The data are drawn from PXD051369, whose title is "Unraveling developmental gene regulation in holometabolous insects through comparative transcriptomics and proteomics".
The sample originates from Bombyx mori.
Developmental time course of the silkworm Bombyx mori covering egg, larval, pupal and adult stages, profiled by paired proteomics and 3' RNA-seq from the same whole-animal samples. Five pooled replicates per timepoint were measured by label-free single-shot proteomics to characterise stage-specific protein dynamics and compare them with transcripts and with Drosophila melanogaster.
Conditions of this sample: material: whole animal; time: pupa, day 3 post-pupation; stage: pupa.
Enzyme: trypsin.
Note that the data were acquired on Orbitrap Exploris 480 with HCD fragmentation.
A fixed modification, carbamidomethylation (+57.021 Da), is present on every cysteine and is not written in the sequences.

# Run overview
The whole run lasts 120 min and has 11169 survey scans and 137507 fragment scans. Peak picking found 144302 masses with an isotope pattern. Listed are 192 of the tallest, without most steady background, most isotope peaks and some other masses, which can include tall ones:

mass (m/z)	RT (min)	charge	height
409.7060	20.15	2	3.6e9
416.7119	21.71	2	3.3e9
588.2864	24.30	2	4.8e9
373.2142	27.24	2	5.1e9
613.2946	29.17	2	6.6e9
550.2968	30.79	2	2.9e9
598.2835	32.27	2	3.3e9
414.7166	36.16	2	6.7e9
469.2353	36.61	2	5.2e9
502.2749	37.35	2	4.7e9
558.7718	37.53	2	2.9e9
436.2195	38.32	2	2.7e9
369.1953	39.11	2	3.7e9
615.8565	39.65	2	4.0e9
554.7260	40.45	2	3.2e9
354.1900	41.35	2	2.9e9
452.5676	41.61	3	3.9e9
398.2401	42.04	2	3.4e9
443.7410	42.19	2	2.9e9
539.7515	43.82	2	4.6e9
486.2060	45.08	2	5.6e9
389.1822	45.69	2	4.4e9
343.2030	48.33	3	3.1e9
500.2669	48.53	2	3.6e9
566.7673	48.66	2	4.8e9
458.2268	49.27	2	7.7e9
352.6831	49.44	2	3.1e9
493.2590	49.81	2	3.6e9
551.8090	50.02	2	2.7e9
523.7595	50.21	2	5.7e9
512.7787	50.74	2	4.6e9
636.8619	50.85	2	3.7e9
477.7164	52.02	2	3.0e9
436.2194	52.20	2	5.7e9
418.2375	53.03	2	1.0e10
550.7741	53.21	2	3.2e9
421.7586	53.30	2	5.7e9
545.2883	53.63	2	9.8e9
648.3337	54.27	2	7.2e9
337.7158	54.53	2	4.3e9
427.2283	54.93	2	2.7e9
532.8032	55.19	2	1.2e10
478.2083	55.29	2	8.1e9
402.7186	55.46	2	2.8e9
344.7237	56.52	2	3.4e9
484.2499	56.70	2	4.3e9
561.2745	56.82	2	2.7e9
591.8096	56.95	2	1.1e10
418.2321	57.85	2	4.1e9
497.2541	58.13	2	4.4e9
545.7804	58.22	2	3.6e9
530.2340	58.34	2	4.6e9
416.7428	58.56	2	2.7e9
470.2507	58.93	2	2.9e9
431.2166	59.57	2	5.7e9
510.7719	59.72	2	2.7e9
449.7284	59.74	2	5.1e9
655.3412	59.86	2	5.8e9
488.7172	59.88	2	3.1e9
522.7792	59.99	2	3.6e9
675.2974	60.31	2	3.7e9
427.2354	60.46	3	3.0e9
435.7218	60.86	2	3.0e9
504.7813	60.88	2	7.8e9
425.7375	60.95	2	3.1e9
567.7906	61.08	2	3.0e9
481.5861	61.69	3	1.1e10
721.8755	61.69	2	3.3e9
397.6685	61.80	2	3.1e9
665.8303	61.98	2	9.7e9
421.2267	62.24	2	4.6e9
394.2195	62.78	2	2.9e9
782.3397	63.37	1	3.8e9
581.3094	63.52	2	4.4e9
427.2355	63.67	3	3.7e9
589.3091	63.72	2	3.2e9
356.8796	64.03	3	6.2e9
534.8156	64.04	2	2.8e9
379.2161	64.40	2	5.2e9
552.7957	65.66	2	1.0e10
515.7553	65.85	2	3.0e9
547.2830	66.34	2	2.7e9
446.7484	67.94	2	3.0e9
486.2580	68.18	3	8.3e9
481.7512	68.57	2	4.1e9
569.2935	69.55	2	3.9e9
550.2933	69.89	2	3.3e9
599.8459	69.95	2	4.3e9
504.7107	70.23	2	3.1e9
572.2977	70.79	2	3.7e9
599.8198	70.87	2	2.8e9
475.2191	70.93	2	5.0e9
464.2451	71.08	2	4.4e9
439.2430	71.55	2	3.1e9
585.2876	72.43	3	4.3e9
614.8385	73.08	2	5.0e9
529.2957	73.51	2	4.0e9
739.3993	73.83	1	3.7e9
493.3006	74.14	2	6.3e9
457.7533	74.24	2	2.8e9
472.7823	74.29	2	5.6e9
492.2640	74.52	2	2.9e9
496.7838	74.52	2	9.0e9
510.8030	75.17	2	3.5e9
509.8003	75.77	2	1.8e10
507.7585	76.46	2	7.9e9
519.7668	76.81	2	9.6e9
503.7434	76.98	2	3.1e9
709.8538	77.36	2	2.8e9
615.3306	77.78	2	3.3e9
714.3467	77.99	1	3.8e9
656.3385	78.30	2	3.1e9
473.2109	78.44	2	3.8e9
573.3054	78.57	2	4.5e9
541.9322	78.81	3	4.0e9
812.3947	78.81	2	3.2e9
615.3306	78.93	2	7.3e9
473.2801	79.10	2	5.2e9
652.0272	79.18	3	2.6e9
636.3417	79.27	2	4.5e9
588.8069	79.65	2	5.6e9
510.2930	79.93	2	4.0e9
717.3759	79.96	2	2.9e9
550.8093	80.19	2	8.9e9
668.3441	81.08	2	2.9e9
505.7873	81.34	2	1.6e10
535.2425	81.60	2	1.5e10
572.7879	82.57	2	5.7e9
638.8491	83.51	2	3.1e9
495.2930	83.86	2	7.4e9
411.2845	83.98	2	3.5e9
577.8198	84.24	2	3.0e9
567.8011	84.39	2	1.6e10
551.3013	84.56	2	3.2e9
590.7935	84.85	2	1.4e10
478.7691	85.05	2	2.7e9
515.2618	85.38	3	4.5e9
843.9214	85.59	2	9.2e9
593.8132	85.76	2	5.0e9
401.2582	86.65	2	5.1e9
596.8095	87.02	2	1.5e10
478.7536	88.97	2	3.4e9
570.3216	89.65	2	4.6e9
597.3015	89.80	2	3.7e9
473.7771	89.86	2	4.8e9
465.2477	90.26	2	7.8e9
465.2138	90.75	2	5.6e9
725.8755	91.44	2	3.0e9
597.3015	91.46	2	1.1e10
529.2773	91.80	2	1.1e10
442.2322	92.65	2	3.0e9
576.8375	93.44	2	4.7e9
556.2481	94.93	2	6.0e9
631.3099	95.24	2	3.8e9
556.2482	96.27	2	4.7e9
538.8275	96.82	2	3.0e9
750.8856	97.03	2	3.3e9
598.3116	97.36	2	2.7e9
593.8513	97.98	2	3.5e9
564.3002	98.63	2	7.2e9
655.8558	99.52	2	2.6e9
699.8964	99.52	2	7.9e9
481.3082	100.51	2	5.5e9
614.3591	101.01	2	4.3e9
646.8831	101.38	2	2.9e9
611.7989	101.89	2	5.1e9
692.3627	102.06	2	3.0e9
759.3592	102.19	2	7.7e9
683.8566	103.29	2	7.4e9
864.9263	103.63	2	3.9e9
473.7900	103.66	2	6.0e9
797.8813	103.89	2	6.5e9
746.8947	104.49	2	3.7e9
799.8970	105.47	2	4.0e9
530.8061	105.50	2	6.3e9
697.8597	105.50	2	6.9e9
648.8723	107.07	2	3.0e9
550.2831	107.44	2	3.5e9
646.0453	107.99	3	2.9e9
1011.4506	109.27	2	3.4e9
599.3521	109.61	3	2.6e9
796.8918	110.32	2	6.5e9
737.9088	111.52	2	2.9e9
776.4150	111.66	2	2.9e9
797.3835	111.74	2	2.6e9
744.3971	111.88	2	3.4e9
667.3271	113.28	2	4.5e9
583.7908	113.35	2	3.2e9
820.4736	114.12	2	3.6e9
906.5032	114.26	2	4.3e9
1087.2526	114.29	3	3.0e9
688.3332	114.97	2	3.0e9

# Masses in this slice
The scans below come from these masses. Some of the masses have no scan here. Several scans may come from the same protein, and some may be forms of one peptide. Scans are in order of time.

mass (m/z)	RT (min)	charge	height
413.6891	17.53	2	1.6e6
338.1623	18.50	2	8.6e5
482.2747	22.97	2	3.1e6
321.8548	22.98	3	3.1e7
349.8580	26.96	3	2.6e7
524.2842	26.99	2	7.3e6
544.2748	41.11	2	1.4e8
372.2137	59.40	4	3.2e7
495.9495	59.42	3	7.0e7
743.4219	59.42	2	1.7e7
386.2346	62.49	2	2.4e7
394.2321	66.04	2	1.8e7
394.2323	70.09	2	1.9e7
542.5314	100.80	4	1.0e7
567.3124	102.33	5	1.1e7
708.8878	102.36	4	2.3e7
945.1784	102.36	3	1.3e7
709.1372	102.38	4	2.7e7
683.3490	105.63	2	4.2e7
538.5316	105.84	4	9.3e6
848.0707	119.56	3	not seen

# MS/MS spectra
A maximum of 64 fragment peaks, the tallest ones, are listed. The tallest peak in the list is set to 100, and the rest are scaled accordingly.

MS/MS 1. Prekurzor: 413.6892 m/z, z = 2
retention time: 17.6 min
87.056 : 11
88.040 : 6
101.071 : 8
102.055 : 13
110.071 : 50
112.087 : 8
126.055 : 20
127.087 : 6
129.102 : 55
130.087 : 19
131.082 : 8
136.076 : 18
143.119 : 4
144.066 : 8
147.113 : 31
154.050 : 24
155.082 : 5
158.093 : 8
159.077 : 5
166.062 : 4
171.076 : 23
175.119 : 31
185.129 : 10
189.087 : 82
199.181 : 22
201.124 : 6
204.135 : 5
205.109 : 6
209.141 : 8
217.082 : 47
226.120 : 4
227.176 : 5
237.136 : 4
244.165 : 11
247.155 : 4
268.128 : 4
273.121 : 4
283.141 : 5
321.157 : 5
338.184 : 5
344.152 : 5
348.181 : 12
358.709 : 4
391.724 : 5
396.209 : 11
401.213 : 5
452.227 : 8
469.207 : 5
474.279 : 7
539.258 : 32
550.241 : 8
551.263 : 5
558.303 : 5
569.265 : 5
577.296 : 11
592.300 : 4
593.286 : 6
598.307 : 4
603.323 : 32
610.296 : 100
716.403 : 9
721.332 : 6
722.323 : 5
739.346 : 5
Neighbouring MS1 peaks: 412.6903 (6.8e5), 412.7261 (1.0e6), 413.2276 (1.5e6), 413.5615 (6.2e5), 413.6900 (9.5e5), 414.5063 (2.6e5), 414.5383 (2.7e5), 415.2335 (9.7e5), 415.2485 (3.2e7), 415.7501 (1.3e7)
Interpretation: SEASNYR [very high]
Peak identities:
| m/z | ion |
|---|---|
| 87.06 | imm N |
| 102.06 | imm E |
| 112.09 | imm R-17 |
| 136.08 | imm Y |
| 158.09 | y1-17 |
| 175.12 | y1 |
| 189.09 | a2 |
| 217.08 | b2 |
| 273.12 | internal-ASN |
| 321.16 | y2-17 |
| 338.18 | y2 |
| 452.23 | y3 |
| 539.26 | y4 |
| 610.30 | y5 |
| 721.33 | y6-18 |
| 739.35 | y6 |

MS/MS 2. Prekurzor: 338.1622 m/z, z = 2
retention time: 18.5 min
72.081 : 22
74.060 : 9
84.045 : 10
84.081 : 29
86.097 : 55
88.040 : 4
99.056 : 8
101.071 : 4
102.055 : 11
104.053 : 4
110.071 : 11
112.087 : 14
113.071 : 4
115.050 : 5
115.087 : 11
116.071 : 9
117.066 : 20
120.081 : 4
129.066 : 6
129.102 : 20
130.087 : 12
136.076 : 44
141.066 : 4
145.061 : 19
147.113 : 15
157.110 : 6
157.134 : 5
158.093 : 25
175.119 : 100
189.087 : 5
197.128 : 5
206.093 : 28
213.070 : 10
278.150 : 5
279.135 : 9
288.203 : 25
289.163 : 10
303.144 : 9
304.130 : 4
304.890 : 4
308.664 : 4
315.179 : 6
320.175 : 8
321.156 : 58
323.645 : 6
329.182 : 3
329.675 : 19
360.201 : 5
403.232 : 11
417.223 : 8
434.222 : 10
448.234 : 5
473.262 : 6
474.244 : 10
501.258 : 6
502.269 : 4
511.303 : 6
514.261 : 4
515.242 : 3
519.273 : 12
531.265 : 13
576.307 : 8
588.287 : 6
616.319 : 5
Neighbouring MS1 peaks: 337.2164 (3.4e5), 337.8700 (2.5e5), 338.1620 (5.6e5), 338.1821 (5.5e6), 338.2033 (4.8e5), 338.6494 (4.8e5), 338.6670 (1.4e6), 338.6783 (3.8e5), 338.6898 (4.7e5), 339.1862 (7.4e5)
Interpretation: SGGAGGGGR [moderate]
Peak identities:
| m/z | ion |
|---|---|
| 112.09 | imm R-17 |
| 117.07 | a2 |
| 145.06 | b2 |
| 157.11 | y1-18 |
| 158.09 | y1-17 |
| 175.12 | y1 |
| 289.16 | y3 |
| 474.24 | y6 |
| 531.27 | y7 |
| 588.29 | y8 |

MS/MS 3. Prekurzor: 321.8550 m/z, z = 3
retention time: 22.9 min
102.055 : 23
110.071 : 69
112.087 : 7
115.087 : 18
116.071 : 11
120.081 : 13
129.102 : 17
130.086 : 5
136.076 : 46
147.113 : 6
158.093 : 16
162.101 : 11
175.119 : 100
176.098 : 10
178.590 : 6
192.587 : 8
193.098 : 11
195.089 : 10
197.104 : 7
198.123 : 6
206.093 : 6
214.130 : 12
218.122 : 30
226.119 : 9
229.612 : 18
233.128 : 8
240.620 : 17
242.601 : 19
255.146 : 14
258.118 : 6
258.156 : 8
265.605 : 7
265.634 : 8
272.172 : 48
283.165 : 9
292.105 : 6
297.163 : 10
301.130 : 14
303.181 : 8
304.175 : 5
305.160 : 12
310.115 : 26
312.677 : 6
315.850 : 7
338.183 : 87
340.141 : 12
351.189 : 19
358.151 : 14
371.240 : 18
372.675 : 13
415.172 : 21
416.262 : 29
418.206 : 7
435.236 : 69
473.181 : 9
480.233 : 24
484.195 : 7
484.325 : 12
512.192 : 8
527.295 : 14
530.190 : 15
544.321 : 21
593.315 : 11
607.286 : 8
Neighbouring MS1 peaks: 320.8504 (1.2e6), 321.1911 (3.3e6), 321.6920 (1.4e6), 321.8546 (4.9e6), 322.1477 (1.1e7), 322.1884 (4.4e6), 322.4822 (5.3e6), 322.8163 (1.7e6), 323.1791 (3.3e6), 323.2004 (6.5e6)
Interpretation: GRHELVPR [very high]
Peak identities:
| m/z | ion |
|---|---|
| 102.06 | imm E |
| 110.07 | imm H |
| 112.09 | imm R-17 |
| 158.09 | y1-17 |
| 175.12 | y1 |
| 176.10 | b3^2+ |
| 197.10 | b2-17 |
| 214.13 | b2 |
| 240.62 | b4^2+ |
| 255.15 | y2-17 |
| 272.17 | y2 |
| 297.16 | b5^2+ |
| 315.85 | prec-18^3+ |
| 338.18 | b6-17^2+ |
| 351.19 | b3 |
| 371.24 | y3 |
| 480.23 | b4 |
| 484.33 | y4 |
| 593.32 | b5 |
Likely co-fragmented peptide: GYHGDPYR, 3+, precursor 322.15. Ions: b3 358.15, b4 415.17, y3 435.24, y5 607.29

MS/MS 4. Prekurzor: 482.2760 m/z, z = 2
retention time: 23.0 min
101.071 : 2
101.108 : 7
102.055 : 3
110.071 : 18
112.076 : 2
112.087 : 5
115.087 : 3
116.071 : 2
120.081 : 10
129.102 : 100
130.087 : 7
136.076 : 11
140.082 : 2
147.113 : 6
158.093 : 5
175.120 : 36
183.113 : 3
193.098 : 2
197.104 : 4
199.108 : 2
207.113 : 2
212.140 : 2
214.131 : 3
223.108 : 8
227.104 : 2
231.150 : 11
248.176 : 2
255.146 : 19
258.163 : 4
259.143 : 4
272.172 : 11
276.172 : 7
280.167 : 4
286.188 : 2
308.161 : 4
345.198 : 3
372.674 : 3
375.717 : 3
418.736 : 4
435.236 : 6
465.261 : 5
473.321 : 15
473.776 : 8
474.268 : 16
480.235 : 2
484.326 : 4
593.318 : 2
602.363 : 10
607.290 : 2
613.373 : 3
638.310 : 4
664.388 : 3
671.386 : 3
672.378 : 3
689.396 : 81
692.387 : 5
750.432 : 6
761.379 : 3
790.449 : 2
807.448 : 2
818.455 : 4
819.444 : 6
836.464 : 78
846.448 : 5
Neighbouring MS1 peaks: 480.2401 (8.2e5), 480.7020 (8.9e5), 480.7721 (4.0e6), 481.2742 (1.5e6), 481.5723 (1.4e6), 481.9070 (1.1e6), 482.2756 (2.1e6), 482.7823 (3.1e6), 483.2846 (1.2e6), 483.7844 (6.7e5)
The same neutral mass as scan 3, at another charge and at about the same time. Shared peaks include scan 3's b2, b4, b5, y1, y2 and y4.
Interpretation: GRHELVPR [high]
Peak identities:
| m/z | ion |
|---|---|
| 102.06 | imm E |
| 110.07 | imm H |
| 112.09 | imm R-17 |
| 158.09 | y1-17 |
| 175.12 | y1 |
| 197.10 | b2-17 |
| 214.13 | b2 |
| 255.15 | y2-17 |
| 272.17 | y2 |
| 375.72 | y6^2+ |
| 480.24 | b4 |
| 484.33 | y4 |
| 593.32 | b5 |
| 613.37 | y5 |
| 664.39 | a6 |
| 692.39 | b6 |
| 750.43 | y6 |

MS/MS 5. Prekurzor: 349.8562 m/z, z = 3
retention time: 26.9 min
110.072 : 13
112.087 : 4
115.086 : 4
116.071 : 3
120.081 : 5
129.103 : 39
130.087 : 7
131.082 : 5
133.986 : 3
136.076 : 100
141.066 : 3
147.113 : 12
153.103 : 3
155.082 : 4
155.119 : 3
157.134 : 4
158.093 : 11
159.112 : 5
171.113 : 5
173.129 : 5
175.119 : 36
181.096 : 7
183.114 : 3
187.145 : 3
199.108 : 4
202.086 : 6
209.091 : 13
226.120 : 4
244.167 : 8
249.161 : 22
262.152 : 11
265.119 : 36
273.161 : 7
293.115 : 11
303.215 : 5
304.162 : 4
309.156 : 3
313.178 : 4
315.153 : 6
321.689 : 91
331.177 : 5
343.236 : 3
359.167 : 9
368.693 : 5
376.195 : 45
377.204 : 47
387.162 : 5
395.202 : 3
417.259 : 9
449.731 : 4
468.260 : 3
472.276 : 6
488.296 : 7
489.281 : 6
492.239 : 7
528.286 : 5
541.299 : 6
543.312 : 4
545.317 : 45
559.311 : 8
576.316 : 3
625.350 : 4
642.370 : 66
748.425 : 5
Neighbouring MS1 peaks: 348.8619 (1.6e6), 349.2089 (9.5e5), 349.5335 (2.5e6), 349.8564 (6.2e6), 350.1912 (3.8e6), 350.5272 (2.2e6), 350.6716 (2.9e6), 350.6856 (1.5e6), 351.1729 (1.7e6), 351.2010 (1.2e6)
Interpretation: LYEPGANKR [high]
Peak identities:
| m/z | ion |
|---|---|
| 112.09 | imm R-17 |
| 136.08 | imm Y |
| 155.08 | internal-PG |
| 158.09 | y1-17 |
| 175.12 | y1 |
| 226.12 | internal-PGA |
| 249.16 | a2 |
| 265.12 | internal-YE-28 |
| 273.16 | y5^2+ |
| 293.12 | internal-YE |
| 303.22 | y2 |
| 313.18 | y6-17^2+ |
| 321.69 | y6^2+ |
| 377.20 | y7-18^2+ |
| 417.26 | y3 |
| 468.26 | internal-PGANK |
| 488.30 | y4 |
| 528.29 | y5-17 |
| 545.32 | y5 |
| 625.35 | y6-17 |
| 642.37 | y6 |

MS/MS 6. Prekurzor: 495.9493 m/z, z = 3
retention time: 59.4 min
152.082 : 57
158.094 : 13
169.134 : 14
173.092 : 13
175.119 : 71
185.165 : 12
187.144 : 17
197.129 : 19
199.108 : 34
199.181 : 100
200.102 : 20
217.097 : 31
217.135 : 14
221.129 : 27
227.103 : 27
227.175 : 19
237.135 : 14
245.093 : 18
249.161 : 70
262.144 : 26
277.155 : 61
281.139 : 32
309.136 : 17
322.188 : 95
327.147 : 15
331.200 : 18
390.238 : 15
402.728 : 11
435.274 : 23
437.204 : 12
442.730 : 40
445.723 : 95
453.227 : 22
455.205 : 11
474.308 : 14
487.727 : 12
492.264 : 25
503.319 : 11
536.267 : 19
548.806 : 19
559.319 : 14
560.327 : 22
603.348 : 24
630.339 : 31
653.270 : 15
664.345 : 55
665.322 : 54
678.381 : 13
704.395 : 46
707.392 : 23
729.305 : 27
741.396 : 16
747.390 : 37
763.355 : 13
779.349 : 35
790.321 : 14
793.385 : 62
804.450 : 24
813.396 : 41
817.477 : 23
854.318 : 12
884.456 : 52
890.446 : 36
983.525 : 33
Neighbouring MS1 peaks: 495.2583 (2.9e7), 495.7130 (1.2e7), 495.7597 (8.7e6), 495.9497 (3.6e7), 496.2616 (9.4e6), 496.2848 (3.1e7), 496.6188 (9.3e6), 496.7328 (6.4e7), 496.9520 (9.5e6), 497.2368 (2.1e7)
Interpretation: IIYLVHDELKDK [very high]
Peak identities:
| m/z | ion |
|---|---|
| 199.18 | a2 |
| 227.18 | b2 |
| 262.14 | y2 |
| 390.24 | b3 |
| 442.73 | y7^2+ |
| 492.26 | b8^2+ |
| 503.32 | b4 |
| 548.81 | b9^2+ |
| 630.34 | y10^2+ |
| 747.39 | y6 |
| 884.46 | y7 |
| 983.53 | b8 |

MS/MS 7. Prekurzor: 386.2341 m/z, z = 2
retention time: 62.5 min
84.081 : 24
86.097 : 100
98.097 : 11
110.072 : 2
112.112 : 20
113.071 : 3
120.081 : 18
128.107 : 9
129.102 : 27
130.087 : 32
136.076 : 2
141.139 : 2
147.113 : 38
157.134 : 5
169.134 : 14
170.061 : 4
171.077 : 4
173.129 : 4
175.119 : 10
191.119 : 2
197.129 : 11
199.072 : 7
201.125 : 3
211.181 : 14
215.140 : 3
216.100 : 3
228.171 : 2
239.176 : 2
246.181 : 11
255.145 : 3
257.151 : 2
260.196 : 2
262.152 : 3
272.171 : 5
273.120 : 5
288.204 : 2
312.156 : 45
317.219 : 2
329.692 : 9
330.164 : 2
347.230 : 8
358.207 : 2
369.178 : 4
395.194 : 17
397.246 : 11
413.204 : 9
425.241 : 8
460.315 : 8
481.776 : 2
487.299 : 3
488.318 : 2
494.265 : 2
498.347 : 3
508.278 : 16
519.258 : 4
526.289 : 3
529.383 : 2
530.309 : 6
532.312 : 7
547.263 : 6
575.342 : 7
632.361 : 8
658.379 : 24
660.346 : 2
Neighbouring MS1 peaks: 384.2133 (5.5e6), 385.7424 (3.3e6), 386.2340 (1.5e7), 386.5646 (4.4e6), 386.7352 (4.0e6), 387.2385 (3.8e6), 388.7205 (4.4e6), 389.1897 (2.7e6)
Interpretation: (+26.02)-LGDLTVK [high]
Peak identities:
| m/z | ion |
|---|---|
| 84.08 | imm K-17 |
| 86.10 | imm L/I |
| 112.11 | a1 |
| 129.10 | y1-18 |
| 130.09 | y1-17 |
| 147.11 | y1 |
| 169.13 | a2 |
| 173.13 | internal-TV-28 |
| 197.13 | b2 |
| 201.13 | internal-TV |
| 215.14 | internal-LT |
| 228.17 | y2-18 |
| 246.18 | y2 |
| 312.16 | b3 |
| 347.23 | y3 |
| 397.25 | a4 |
| 425.24 | b4 |
| 460.32 | y4 |
| 508.28 | b5-18 |
| 526.29 | b5 |
| 575.34 | y5 |
| 632.36 | y6 |

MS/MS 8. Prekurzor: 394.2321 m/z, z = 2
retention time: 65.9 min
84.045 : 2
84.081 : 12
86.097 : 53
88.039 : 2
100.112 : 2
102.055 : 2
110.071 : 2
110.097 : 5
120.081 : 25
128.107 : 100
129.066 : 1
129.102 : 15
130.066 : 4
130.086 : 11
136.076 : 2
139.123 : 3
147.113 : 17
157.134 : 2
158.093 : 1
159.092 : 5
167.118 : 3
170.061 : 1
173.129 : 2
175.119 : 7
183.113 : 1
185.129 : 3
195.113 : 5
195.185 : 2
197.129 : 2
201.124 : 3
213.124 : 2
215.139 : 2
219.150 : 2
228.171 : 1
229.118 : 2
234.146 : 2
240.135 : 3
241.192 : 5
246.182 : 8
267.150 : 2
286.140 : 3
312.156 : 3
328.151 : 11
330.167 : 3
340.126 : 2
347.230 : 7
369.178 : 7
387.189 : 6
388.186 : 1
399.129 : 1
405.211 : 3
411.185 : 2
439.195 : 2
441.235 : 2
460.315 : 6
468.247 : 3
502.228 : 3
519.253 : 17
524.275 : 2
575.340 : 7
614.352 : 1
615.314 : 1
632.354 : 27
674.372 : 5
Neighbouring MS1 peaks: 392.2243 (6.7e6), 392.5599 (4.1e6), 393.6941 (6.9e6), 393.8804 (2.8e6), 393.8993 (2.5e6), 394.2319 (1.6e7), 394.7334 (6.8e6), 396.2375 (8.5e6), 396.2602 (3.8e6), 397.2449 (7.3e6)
Compared with scan 7, this peptide measures about 16.00 Da heavier. Shared peaks include that scan's y1, y2, y3, y4 and y5. Shifted by that mass: scan 7's b2 to 213.12, b3 to 328.15, b4 to 441.24.
Interpretation: (+42.01)-LGDLTVK [high]
Peak identities:
| m/z | ion |
|---|---|
| 84.08 | imm K-17 |
| 86.10 | imm L/I |
| 88.04 | imm D |
| 128.11 | a1 |
| 129.10 | y1-18 |
| 130.09 | y1-17 |
| 147.11 | y1 |
| 173.13 | internal-TV-28 |
| 183.11 | internal-TV-18 |
| 185.13 | a2 |
| 195.11 | b2-18 |
| 197.13 | internal-LT-18 |
| 201.12 | internal-TV |
| 213.12 | b2 |
| 215.14 | internal-LT |
| 228.17 | y2-18 |
| 229.12 | internal-DL |
| 246.18 | y2 |
| 286.14 | internal-GDL |
| 312.16 | internal-DLT-18 |
| 328.15 | b3 |
| 330.17 | internal-DLT |
| 347.23 | y3 |
| 387.19 | internal-GDLT |
| 441.24 | b4 |
| 460.32 | y4 |
| 524.28 | b5-18 |
| 575.34 | y5 |
| 614.35 | y6-18 |

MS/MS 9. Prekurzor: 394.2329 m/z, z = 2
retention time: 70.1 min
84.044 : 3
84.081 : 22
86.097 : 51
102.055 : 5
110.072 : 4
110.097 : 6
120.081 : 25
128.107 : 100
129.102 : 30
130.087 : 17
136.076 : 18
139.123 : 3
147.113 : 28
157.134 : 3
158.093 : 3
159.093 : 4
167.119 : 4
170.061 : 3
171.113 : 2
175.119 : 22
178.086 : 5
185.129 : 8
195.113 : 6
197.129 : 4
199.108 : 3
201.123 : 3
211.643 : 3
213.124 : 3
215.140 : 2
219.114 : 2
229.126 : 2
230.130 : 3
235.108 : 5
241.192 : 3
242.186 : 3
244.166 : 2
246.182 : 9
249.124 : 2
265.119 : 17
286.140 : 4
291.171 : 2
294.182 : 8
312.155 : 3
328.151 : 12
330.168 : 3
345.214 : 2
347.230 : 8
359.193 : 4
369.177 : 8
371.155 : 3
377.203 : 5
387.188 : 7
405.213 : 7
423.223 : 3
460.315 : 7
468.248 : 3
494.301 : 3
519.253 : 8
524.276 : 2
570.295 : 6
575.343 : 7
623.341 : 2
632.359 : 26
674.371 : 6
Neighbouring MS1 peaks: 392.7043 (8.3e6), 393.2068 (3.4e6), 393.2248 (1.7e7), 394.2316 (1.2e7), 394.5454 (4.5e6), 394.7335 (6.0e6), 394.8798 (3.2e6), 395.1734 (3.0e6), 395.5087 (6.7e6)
Same precursor as scan 8, but 4 min later. Recurring here: that scan's b2, b3, y1, y2, y3, y4 and y5.
Interpretation: (+42.01)-LGDLTVK [high]
Peak identities:
| m/z | ion |
|---|---|
| 84.08 | imm K-17 |
| 86.10 | imm L/I |
| 128.11 | a1 |
| 129.10 | y1-18 |
| 130.09 | y1-17 |
| 147.11 | y1 |
| 185.13 | a2 |
| 195.11 | b2-18 |
| 197.13 | internal-LT-18 |
| 201.12 | internal-TV |
| 213.12 | b2 |
| 215.14 | internal-LT |
| 246.18 | y2 |
| 286.14 | internal-GDL |
| 312.16 | internal-DLT-18 |
| 328.15 | b3 |
| 330.17 | internal-DLT |
| 347.23 | y3 |
| 387.19 | internal-GDLT |
| 423.22 | b4-18 |
| 460.32 | y4 |
| 524.28 | b5-18 |
| 575.34 | y5 |
| 623.34 | b6-18 |
| 632.36 | y6 |

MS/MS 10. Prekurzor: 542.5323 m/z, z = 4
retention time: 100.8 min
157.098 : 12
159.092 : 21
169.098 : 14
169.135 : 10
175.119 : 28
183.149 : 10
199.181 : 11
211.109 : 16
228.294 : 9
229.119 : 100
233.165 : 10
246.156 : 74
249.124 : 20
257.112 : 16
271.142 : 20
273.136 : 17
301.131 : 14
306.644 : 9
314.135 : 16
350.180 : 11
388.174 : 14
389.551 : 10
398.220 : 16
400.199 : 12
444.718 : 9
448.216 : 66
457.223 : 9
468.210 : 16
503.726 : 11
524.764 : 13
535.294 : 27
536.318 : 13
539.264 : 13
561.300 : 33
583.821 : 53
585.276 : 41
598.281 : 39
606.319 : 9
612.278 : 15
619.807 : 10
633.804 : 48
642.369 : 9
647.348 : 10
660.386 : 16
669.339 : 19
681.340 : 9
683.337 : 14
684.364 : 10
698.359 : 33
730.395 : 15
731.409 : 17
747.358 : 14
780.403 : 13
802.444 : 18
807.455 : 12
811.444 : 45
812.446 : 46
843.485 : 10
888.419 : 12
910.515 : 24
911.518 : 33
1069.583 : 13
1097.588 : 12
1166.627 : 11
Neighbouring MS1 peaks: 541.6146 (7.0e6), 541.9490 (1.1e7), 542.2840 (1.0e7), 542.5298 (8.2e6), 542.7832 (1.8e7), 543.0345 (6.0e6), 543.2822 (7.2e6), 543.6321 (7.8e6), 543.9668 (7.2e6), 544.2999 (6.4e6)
Interpretation: IFHIDEHVGM(+15.99)AVAGLISDAR [very high]
Peak identities:
| m/z | ion |
|---|---|
| 175.12 | y1 |
| 233.17 | a2 |
| 246.16 | y2 |
| 350.18 | b9^3+ |
| 398.22 | b3 |
| 448.22 | y4 |
| 524.76 | b9^2+ |
| 561.30 | y5 |
| 598.28 | b10^2+ |
| 633.80 | b11^2+ |
| 683.34 | b12^2+ |
| 698.36 | y14-17^2+ |
| 731.41 | y7 |
| 747.36 | b14^2+ |
| 802.44 | y8 |

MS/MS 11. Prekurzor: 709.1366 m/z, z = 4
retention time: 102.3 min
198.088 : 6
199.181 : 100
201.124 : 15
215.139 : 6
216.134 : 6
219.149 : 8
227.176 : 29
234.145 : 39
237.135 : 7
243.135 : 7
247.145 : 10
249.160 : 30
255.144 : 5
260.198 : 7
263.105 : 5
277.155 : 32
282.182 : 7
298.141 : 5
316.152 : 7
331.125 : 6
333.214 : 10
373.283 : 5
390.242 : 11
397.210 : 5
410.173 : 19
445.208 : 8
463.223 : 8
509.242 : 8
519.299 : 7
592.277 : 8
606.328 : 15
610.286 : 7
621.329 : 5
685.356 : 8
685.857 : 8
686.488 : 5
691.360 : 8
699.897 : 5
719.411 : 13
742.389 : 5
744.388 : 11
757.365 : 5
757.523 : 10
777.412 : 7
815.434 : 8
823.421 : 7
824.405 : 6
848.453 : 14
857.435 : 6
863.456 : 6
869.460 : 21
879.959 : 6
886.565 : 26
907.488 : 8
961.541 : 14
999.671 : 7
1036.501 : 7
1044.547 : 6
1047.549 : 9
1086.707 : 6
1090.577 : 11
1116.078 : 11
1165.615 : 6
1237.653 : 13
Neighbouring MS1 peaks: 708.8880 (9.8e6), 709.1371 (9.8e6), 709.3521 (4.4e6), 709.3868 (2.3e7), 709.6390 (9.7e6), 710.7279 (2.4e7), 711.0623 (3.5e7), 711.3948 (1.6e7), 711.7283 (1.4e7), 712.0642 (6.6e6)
Interpretation: IIYLVHDELKDKQFELELSWVSK isolated at M+1 [very high]
Peak identities:
| m/z | ion |
|---|---|
| 199.18 | a2 |
| 201.12 | internal-LS |
| 215.14 | internal-EL-28 |
| 216.13 | y2-18 |
| 227.18 | b2 |
| 234.15 | y2 |
| 237.14 | internal-VH |
| 243.14 | internal-EL |
| 249.16 | internal-IY-28 |
| 277.16 | internal-IY |
| 333.21 | y3 |
| 390.24 | b3 |
| 519.30 | y4 |
| 606.33 | y5 |
| 719.41 | y6 |
| 744.39 | y18^3+ |
| 777.41 | y19^3+ |
| 848.45 | y7 |
| 863.46 | b14-17^2+ |
| 869.46 | y21^3+ |
| 961.54 | y8 |
| 1047.55 | y17^2+ |
| 1090.58 | y9 |
| 1116.08 | y18^2+ |
| 1165.62 | y19^2+ |
| 1237.65 | y10 |

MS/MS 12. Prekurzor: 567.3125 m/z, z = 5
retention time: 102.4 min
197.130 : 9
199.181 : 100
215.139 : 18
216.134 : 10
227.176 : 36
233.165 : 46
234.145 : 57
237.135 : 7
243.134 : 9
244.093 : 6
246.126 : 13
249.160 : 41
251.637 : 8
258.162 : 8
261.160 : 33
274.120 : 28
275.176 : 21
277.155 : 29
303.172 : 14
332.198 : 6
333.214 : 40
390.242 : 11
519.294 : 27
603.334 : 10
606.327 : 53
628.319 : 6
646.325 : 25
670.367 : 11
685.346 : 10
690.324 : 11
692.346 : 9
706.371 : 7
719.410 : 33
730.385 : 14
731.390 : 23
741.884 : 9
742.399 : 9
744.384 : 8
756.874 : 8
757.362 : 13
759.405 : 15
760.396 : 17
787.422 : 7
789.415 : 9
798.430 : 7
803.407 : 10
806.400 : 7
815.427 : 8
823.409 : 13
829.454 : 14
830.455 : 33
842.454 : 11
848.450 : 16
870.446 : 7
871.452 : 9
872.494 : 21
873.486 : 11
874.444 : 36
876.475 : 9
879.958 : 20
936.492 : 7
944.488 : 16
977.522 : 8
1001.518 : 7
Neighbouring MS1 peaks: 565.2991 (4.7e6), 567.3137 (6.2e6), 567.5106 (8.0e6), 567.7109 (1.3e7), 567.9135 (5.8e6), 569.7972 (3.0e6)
Interpretation: IIYLVHDELKDKQFELELSWVSK [very high]
Peak identities:
| m/z | ion |
|---|---|
| 199.18 | a2 |
| 216.13 | y2-18 |
| 227.18 | b2 |
| 234.15 | y2 |
| 251.64 | y4-17^2+ |
| 333.21 | y3 |
| 390.24 | b3 |
| 519.29 | y4 |
| 606.33 | y5 |
| 670.37 | b11^2+ |
| 719.41 | y6 |
| 744.38 | y18^3+ |
| 848.45 | y7 |
| 936.49 | b15^2+ |
Likely co-fragmented peptide: FIALWENNK, 2+, precursor 567.80. Ions: b2 261.16, b3 332.20, y5 690.32, y6 803.41, b7 874.44

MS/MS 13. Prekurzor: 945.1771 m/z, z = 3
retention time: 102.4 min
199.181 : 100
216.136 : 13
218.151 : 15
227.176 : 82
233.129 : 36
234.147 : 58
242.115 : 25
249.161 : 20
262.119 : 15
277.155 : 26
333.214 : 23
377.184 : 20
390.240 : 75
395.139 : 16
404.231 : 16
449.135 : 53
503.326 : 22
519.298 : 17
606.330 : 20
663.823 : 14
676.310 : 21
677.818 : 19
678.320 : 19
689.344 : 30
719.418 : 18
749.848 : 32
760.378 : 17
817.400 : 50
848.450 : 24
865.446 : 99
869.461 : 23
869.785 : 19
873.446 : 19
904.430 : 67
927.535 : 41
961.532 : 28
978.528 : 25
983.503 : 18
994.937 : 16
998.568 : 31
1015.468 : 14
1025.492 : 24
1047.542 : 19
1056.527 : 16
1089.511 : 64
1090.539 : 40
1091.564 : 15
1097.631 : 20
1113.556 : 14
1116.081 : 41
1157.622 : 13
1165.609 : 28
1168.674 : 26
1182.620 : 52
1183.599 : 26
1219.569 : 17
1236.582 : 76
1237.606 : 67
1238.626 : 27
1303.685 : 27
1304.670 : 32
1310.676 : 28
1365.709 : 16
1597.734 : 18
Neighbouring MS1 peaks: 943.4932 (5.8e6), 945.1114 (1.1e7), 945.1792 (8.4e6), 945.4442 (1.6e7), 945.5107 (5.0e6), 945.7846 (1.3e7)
Interpretation: IIYLVHDELKDKQFELELSWVSK isolated at M+1 [very high]
Peak identities:
| m/z | ion |
|---|---|
| 199.18 | a2 |
| 216.14 | y2-18 |
| 227.18 | b2 |
| 234.15 | y2 |
| 333.21 | y3 |
| 390.24 | b3 |
| 404.23 | internal-KQF |
| 503.33 | b4 |
| 519.30 | y4 |
| 606.33 | y5 |
| 719.42 | y6 |
| 848.45 | y7 |
| 869.46 | y21^3+ |
| 961.53 | y8 |
| 983.50 | b8 |
| 1047.54 | y17^2+ |
| 1116.08 | y18^2+ |
| 1157.62 | b19^2+ |
| 1165.61 | y19^2+ |
| 1303.69 | y21^2+ |
| 1365.71 | y11 |

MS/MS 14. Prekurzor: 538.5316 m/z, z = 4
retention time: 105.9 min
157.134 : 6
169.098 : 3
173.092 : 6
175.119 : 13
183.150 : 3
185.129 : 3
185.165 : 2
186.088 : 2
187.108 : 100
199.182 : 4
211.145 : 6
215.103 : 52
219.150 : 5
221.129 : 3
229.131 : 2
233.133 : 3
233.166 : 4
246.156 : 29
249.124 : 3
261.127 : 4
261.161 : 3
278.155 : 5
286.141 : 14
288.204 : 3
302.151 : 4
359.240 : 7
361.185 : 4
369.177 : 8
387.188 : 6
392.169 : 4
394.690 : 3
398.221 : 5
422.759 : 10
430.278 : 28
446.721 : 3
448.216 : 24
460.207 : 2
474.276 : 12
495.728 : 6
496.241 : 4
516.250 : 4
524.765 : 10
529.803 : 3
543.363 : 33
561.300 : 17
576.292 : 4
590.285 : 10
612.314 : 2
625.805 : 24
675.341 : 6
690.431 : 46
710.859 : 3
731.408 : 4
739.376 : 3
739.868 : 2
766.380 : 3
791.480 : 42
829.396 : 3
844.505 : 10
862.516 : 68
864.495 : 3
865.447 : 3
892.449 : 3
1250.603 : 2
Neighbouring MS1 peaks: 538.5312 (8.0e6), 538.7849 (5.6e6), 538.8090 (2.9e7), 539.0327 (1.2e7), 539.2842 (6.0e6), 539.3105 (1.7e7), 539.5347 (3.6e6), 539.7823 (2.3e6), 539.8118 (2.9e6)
Compared with scan 10, this peptide measures about 16.00 Da lighter. The peaks in common include that scan's b3, b9^2+, y1, y2, y4, y5 and y7. Moved by the same mass, divided by the ion's charge: that scan's b10^2+ to 590.29, b11^2+ to 625.81, b12^2+ to 675.34.
Interpretation: IFHIDEHVGMAVAGLISDAR [very high]
Peak identities:
| m/z | ion |
|---|---|
| 175.12 | y1 |
| 229.13 | y2-17 |
| 233.17 | a2 |
| 246.16 | y2 |
| 261.16 | b2 |
| 361.19 | y3 |
| 398.22 | b3 |
| 446.72 | b7^2+ |
| 448.22 | y4 |
| 524.77 | b9^2+ |
| 561.30 | y5 |
| 590.29 | b10^2+ |
| 625.81 | b11^2+ |
| 675.34 | b12^2+ |
| 710.86 | b13^2+ |
| 731.41 | y7 |
| 739.38 | b14^2+ |
| 1250.60 | b11 |
Likely co-fragmented peptide: DVATFIAAIR, 2+, precursor 538.81. Ions: b2 215.10, b3 286.14, y2 288.20, y3 359.24, b4 387.19, y4 430.28, y5 543.36, y6 690.43, y7 791.48, y8 862.52

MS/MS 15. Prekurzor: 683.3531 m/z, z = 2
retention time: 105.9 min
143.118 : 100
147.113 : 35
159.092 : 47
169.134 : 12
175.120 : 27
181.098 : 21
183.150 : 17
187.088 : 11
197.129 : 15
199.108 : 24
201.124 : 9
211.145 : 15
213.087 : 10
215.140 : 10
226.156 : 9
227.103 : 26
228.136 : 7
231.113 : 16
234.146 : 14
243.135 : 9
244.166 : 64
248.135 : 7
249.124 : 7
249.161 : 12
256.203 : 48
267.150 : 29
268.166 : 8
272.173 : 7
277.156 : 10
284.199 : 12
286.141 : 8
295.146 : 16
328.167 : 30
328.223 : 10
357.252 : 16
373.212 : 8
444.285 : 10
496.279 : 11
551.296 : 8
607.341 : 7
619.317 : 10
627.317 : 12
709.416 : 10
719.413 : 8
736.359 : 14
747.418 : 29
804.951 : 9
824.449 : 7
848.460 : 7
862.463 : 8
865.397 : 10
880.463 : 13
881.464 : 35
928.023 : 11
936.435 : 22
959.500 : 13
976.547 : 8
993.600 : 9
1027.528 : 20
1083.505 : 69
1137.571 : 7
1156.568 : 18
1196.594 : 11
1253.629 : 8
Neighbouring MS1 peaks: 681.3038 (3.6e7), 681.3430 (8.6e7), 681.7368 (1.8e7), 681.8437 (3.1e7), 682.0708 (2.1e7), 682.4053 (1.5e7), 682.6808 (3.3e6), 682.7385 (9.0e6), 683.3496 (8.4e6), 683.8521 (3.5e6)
Interpretation: QFELELSWVSK [low]
Peak identities:
| m/z | ion |
|---|---|
| 147.11 | y1 |
| 159.09 | imm W |
| 234.15 | y2 |
| 248.14 | a2 |
| 719.41 | y6 |
| 848.46 | y7 |

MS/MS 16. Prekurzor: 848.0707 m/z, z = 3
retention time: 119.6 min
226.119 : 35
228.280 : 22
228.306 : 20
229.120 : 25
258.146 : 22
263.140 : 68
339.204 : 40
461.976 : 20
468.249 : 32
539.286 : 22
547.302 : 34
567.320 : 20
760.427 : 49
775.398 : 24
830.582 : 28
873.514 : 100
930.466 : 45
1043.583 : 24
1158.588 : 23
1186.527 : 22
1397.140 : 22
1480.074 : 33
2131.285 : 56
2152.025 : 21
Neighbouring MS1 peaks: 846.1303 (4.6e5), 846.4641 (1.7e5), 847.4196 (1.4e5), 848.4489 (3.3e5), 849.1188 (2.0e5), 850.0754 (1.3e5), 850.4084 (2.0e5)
Interpretation: unknown

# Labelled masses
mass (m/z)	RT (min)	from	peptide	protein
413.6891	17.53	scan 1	SEASNYR	Proteasome subunit alpha type (Q1HQ44)
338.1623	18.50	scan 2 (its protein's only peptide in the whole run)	SGGAGGGGR (uncertain)	Peptidase S1 domain-containing protein (A0A8R2QSH9), if the peptide is right (rests on one peptide)
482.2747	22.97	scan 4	GRHELVPR	Proteasome subunit alpha type (Q1HQ44)
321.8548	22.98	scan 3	GRHELVPR	Proteasome subunit alpha type (Q1HQ44)
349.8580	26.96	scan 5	LYEPGANKR	Proteasome subunit alpha type (Q1HQ44)
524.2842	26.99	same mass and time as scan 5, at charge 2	LYEPGANKR	Proteasome subunit alpha type (Q1HQ44)
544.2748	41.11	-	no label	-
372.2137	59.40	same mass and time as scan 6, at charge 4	IIYLVHDELKDK	Proteasome subunit alpha type (Q1HQ44)
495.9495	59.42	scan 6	IIYLVHDELKDK	Proteasome subunit alpha type (Q1HQ44)
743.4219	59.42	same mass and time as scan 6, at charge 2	IIYLVHDELKDK	Proteasome subunit alpha type (Q1HQ44)
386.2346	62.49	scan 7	(+26.02)-LGDLTVK	Proteasome subunit alpha type (Q1HQ44)
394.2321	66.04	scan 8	(+42.01)-LGDLTVK	Proteasome subunit alpha type (Q1HQ44)
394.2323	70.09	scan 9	(+42.01)-LGDLTVK	Proteasome subunit alpha type (Q1HQ44)
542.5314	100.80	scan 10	IFHIDEHVGM(+15.99)AVAGLISDAR	Proteasome subunit alpha type (Q1HQ44)
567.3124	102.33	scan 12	IIYLVHDELKDKQFELELSWVSK	Proteasome subunit alpha type (Q1HQ44)
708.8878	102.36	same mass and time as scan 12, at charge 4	IIYLVHDELKDKQFELELSWVSK	Proteasome subunit alpha type (Q1HQ44)
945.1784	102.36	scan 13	IIYLVHDELKDKQFELELSWVSK isolated at M+1	Proteasome subunit alpha type (Q1HQ44)
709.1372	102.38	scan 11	IIYLVHDELKDKQFELELSWVSK isolated at M+1	Proteasome subunit alpha type (Q1HQ44)
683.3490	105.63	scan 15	QFELELSWVSK (only a guess)	Proteasome subunit alpha type (Q1HQ44), if the peptide is right
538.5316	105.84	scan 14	IFHIDEHVGMAVAGLISDAR	Proteasome subunit alpha type (Q1HQ44)
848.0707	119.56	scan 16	no label	-

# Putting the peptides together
- Scans 1, 3, 4, 5, 6, 7, 8, 9, 10, 11, 12, 13 and 14: 7 peptides of Proteasome subunit alpha type (732922, Q1HQ44). These scans cover residues 58-86, 94-100, 182-188, 197-219 and 223-230 of its 255 residues. Scan 15 may belong here too.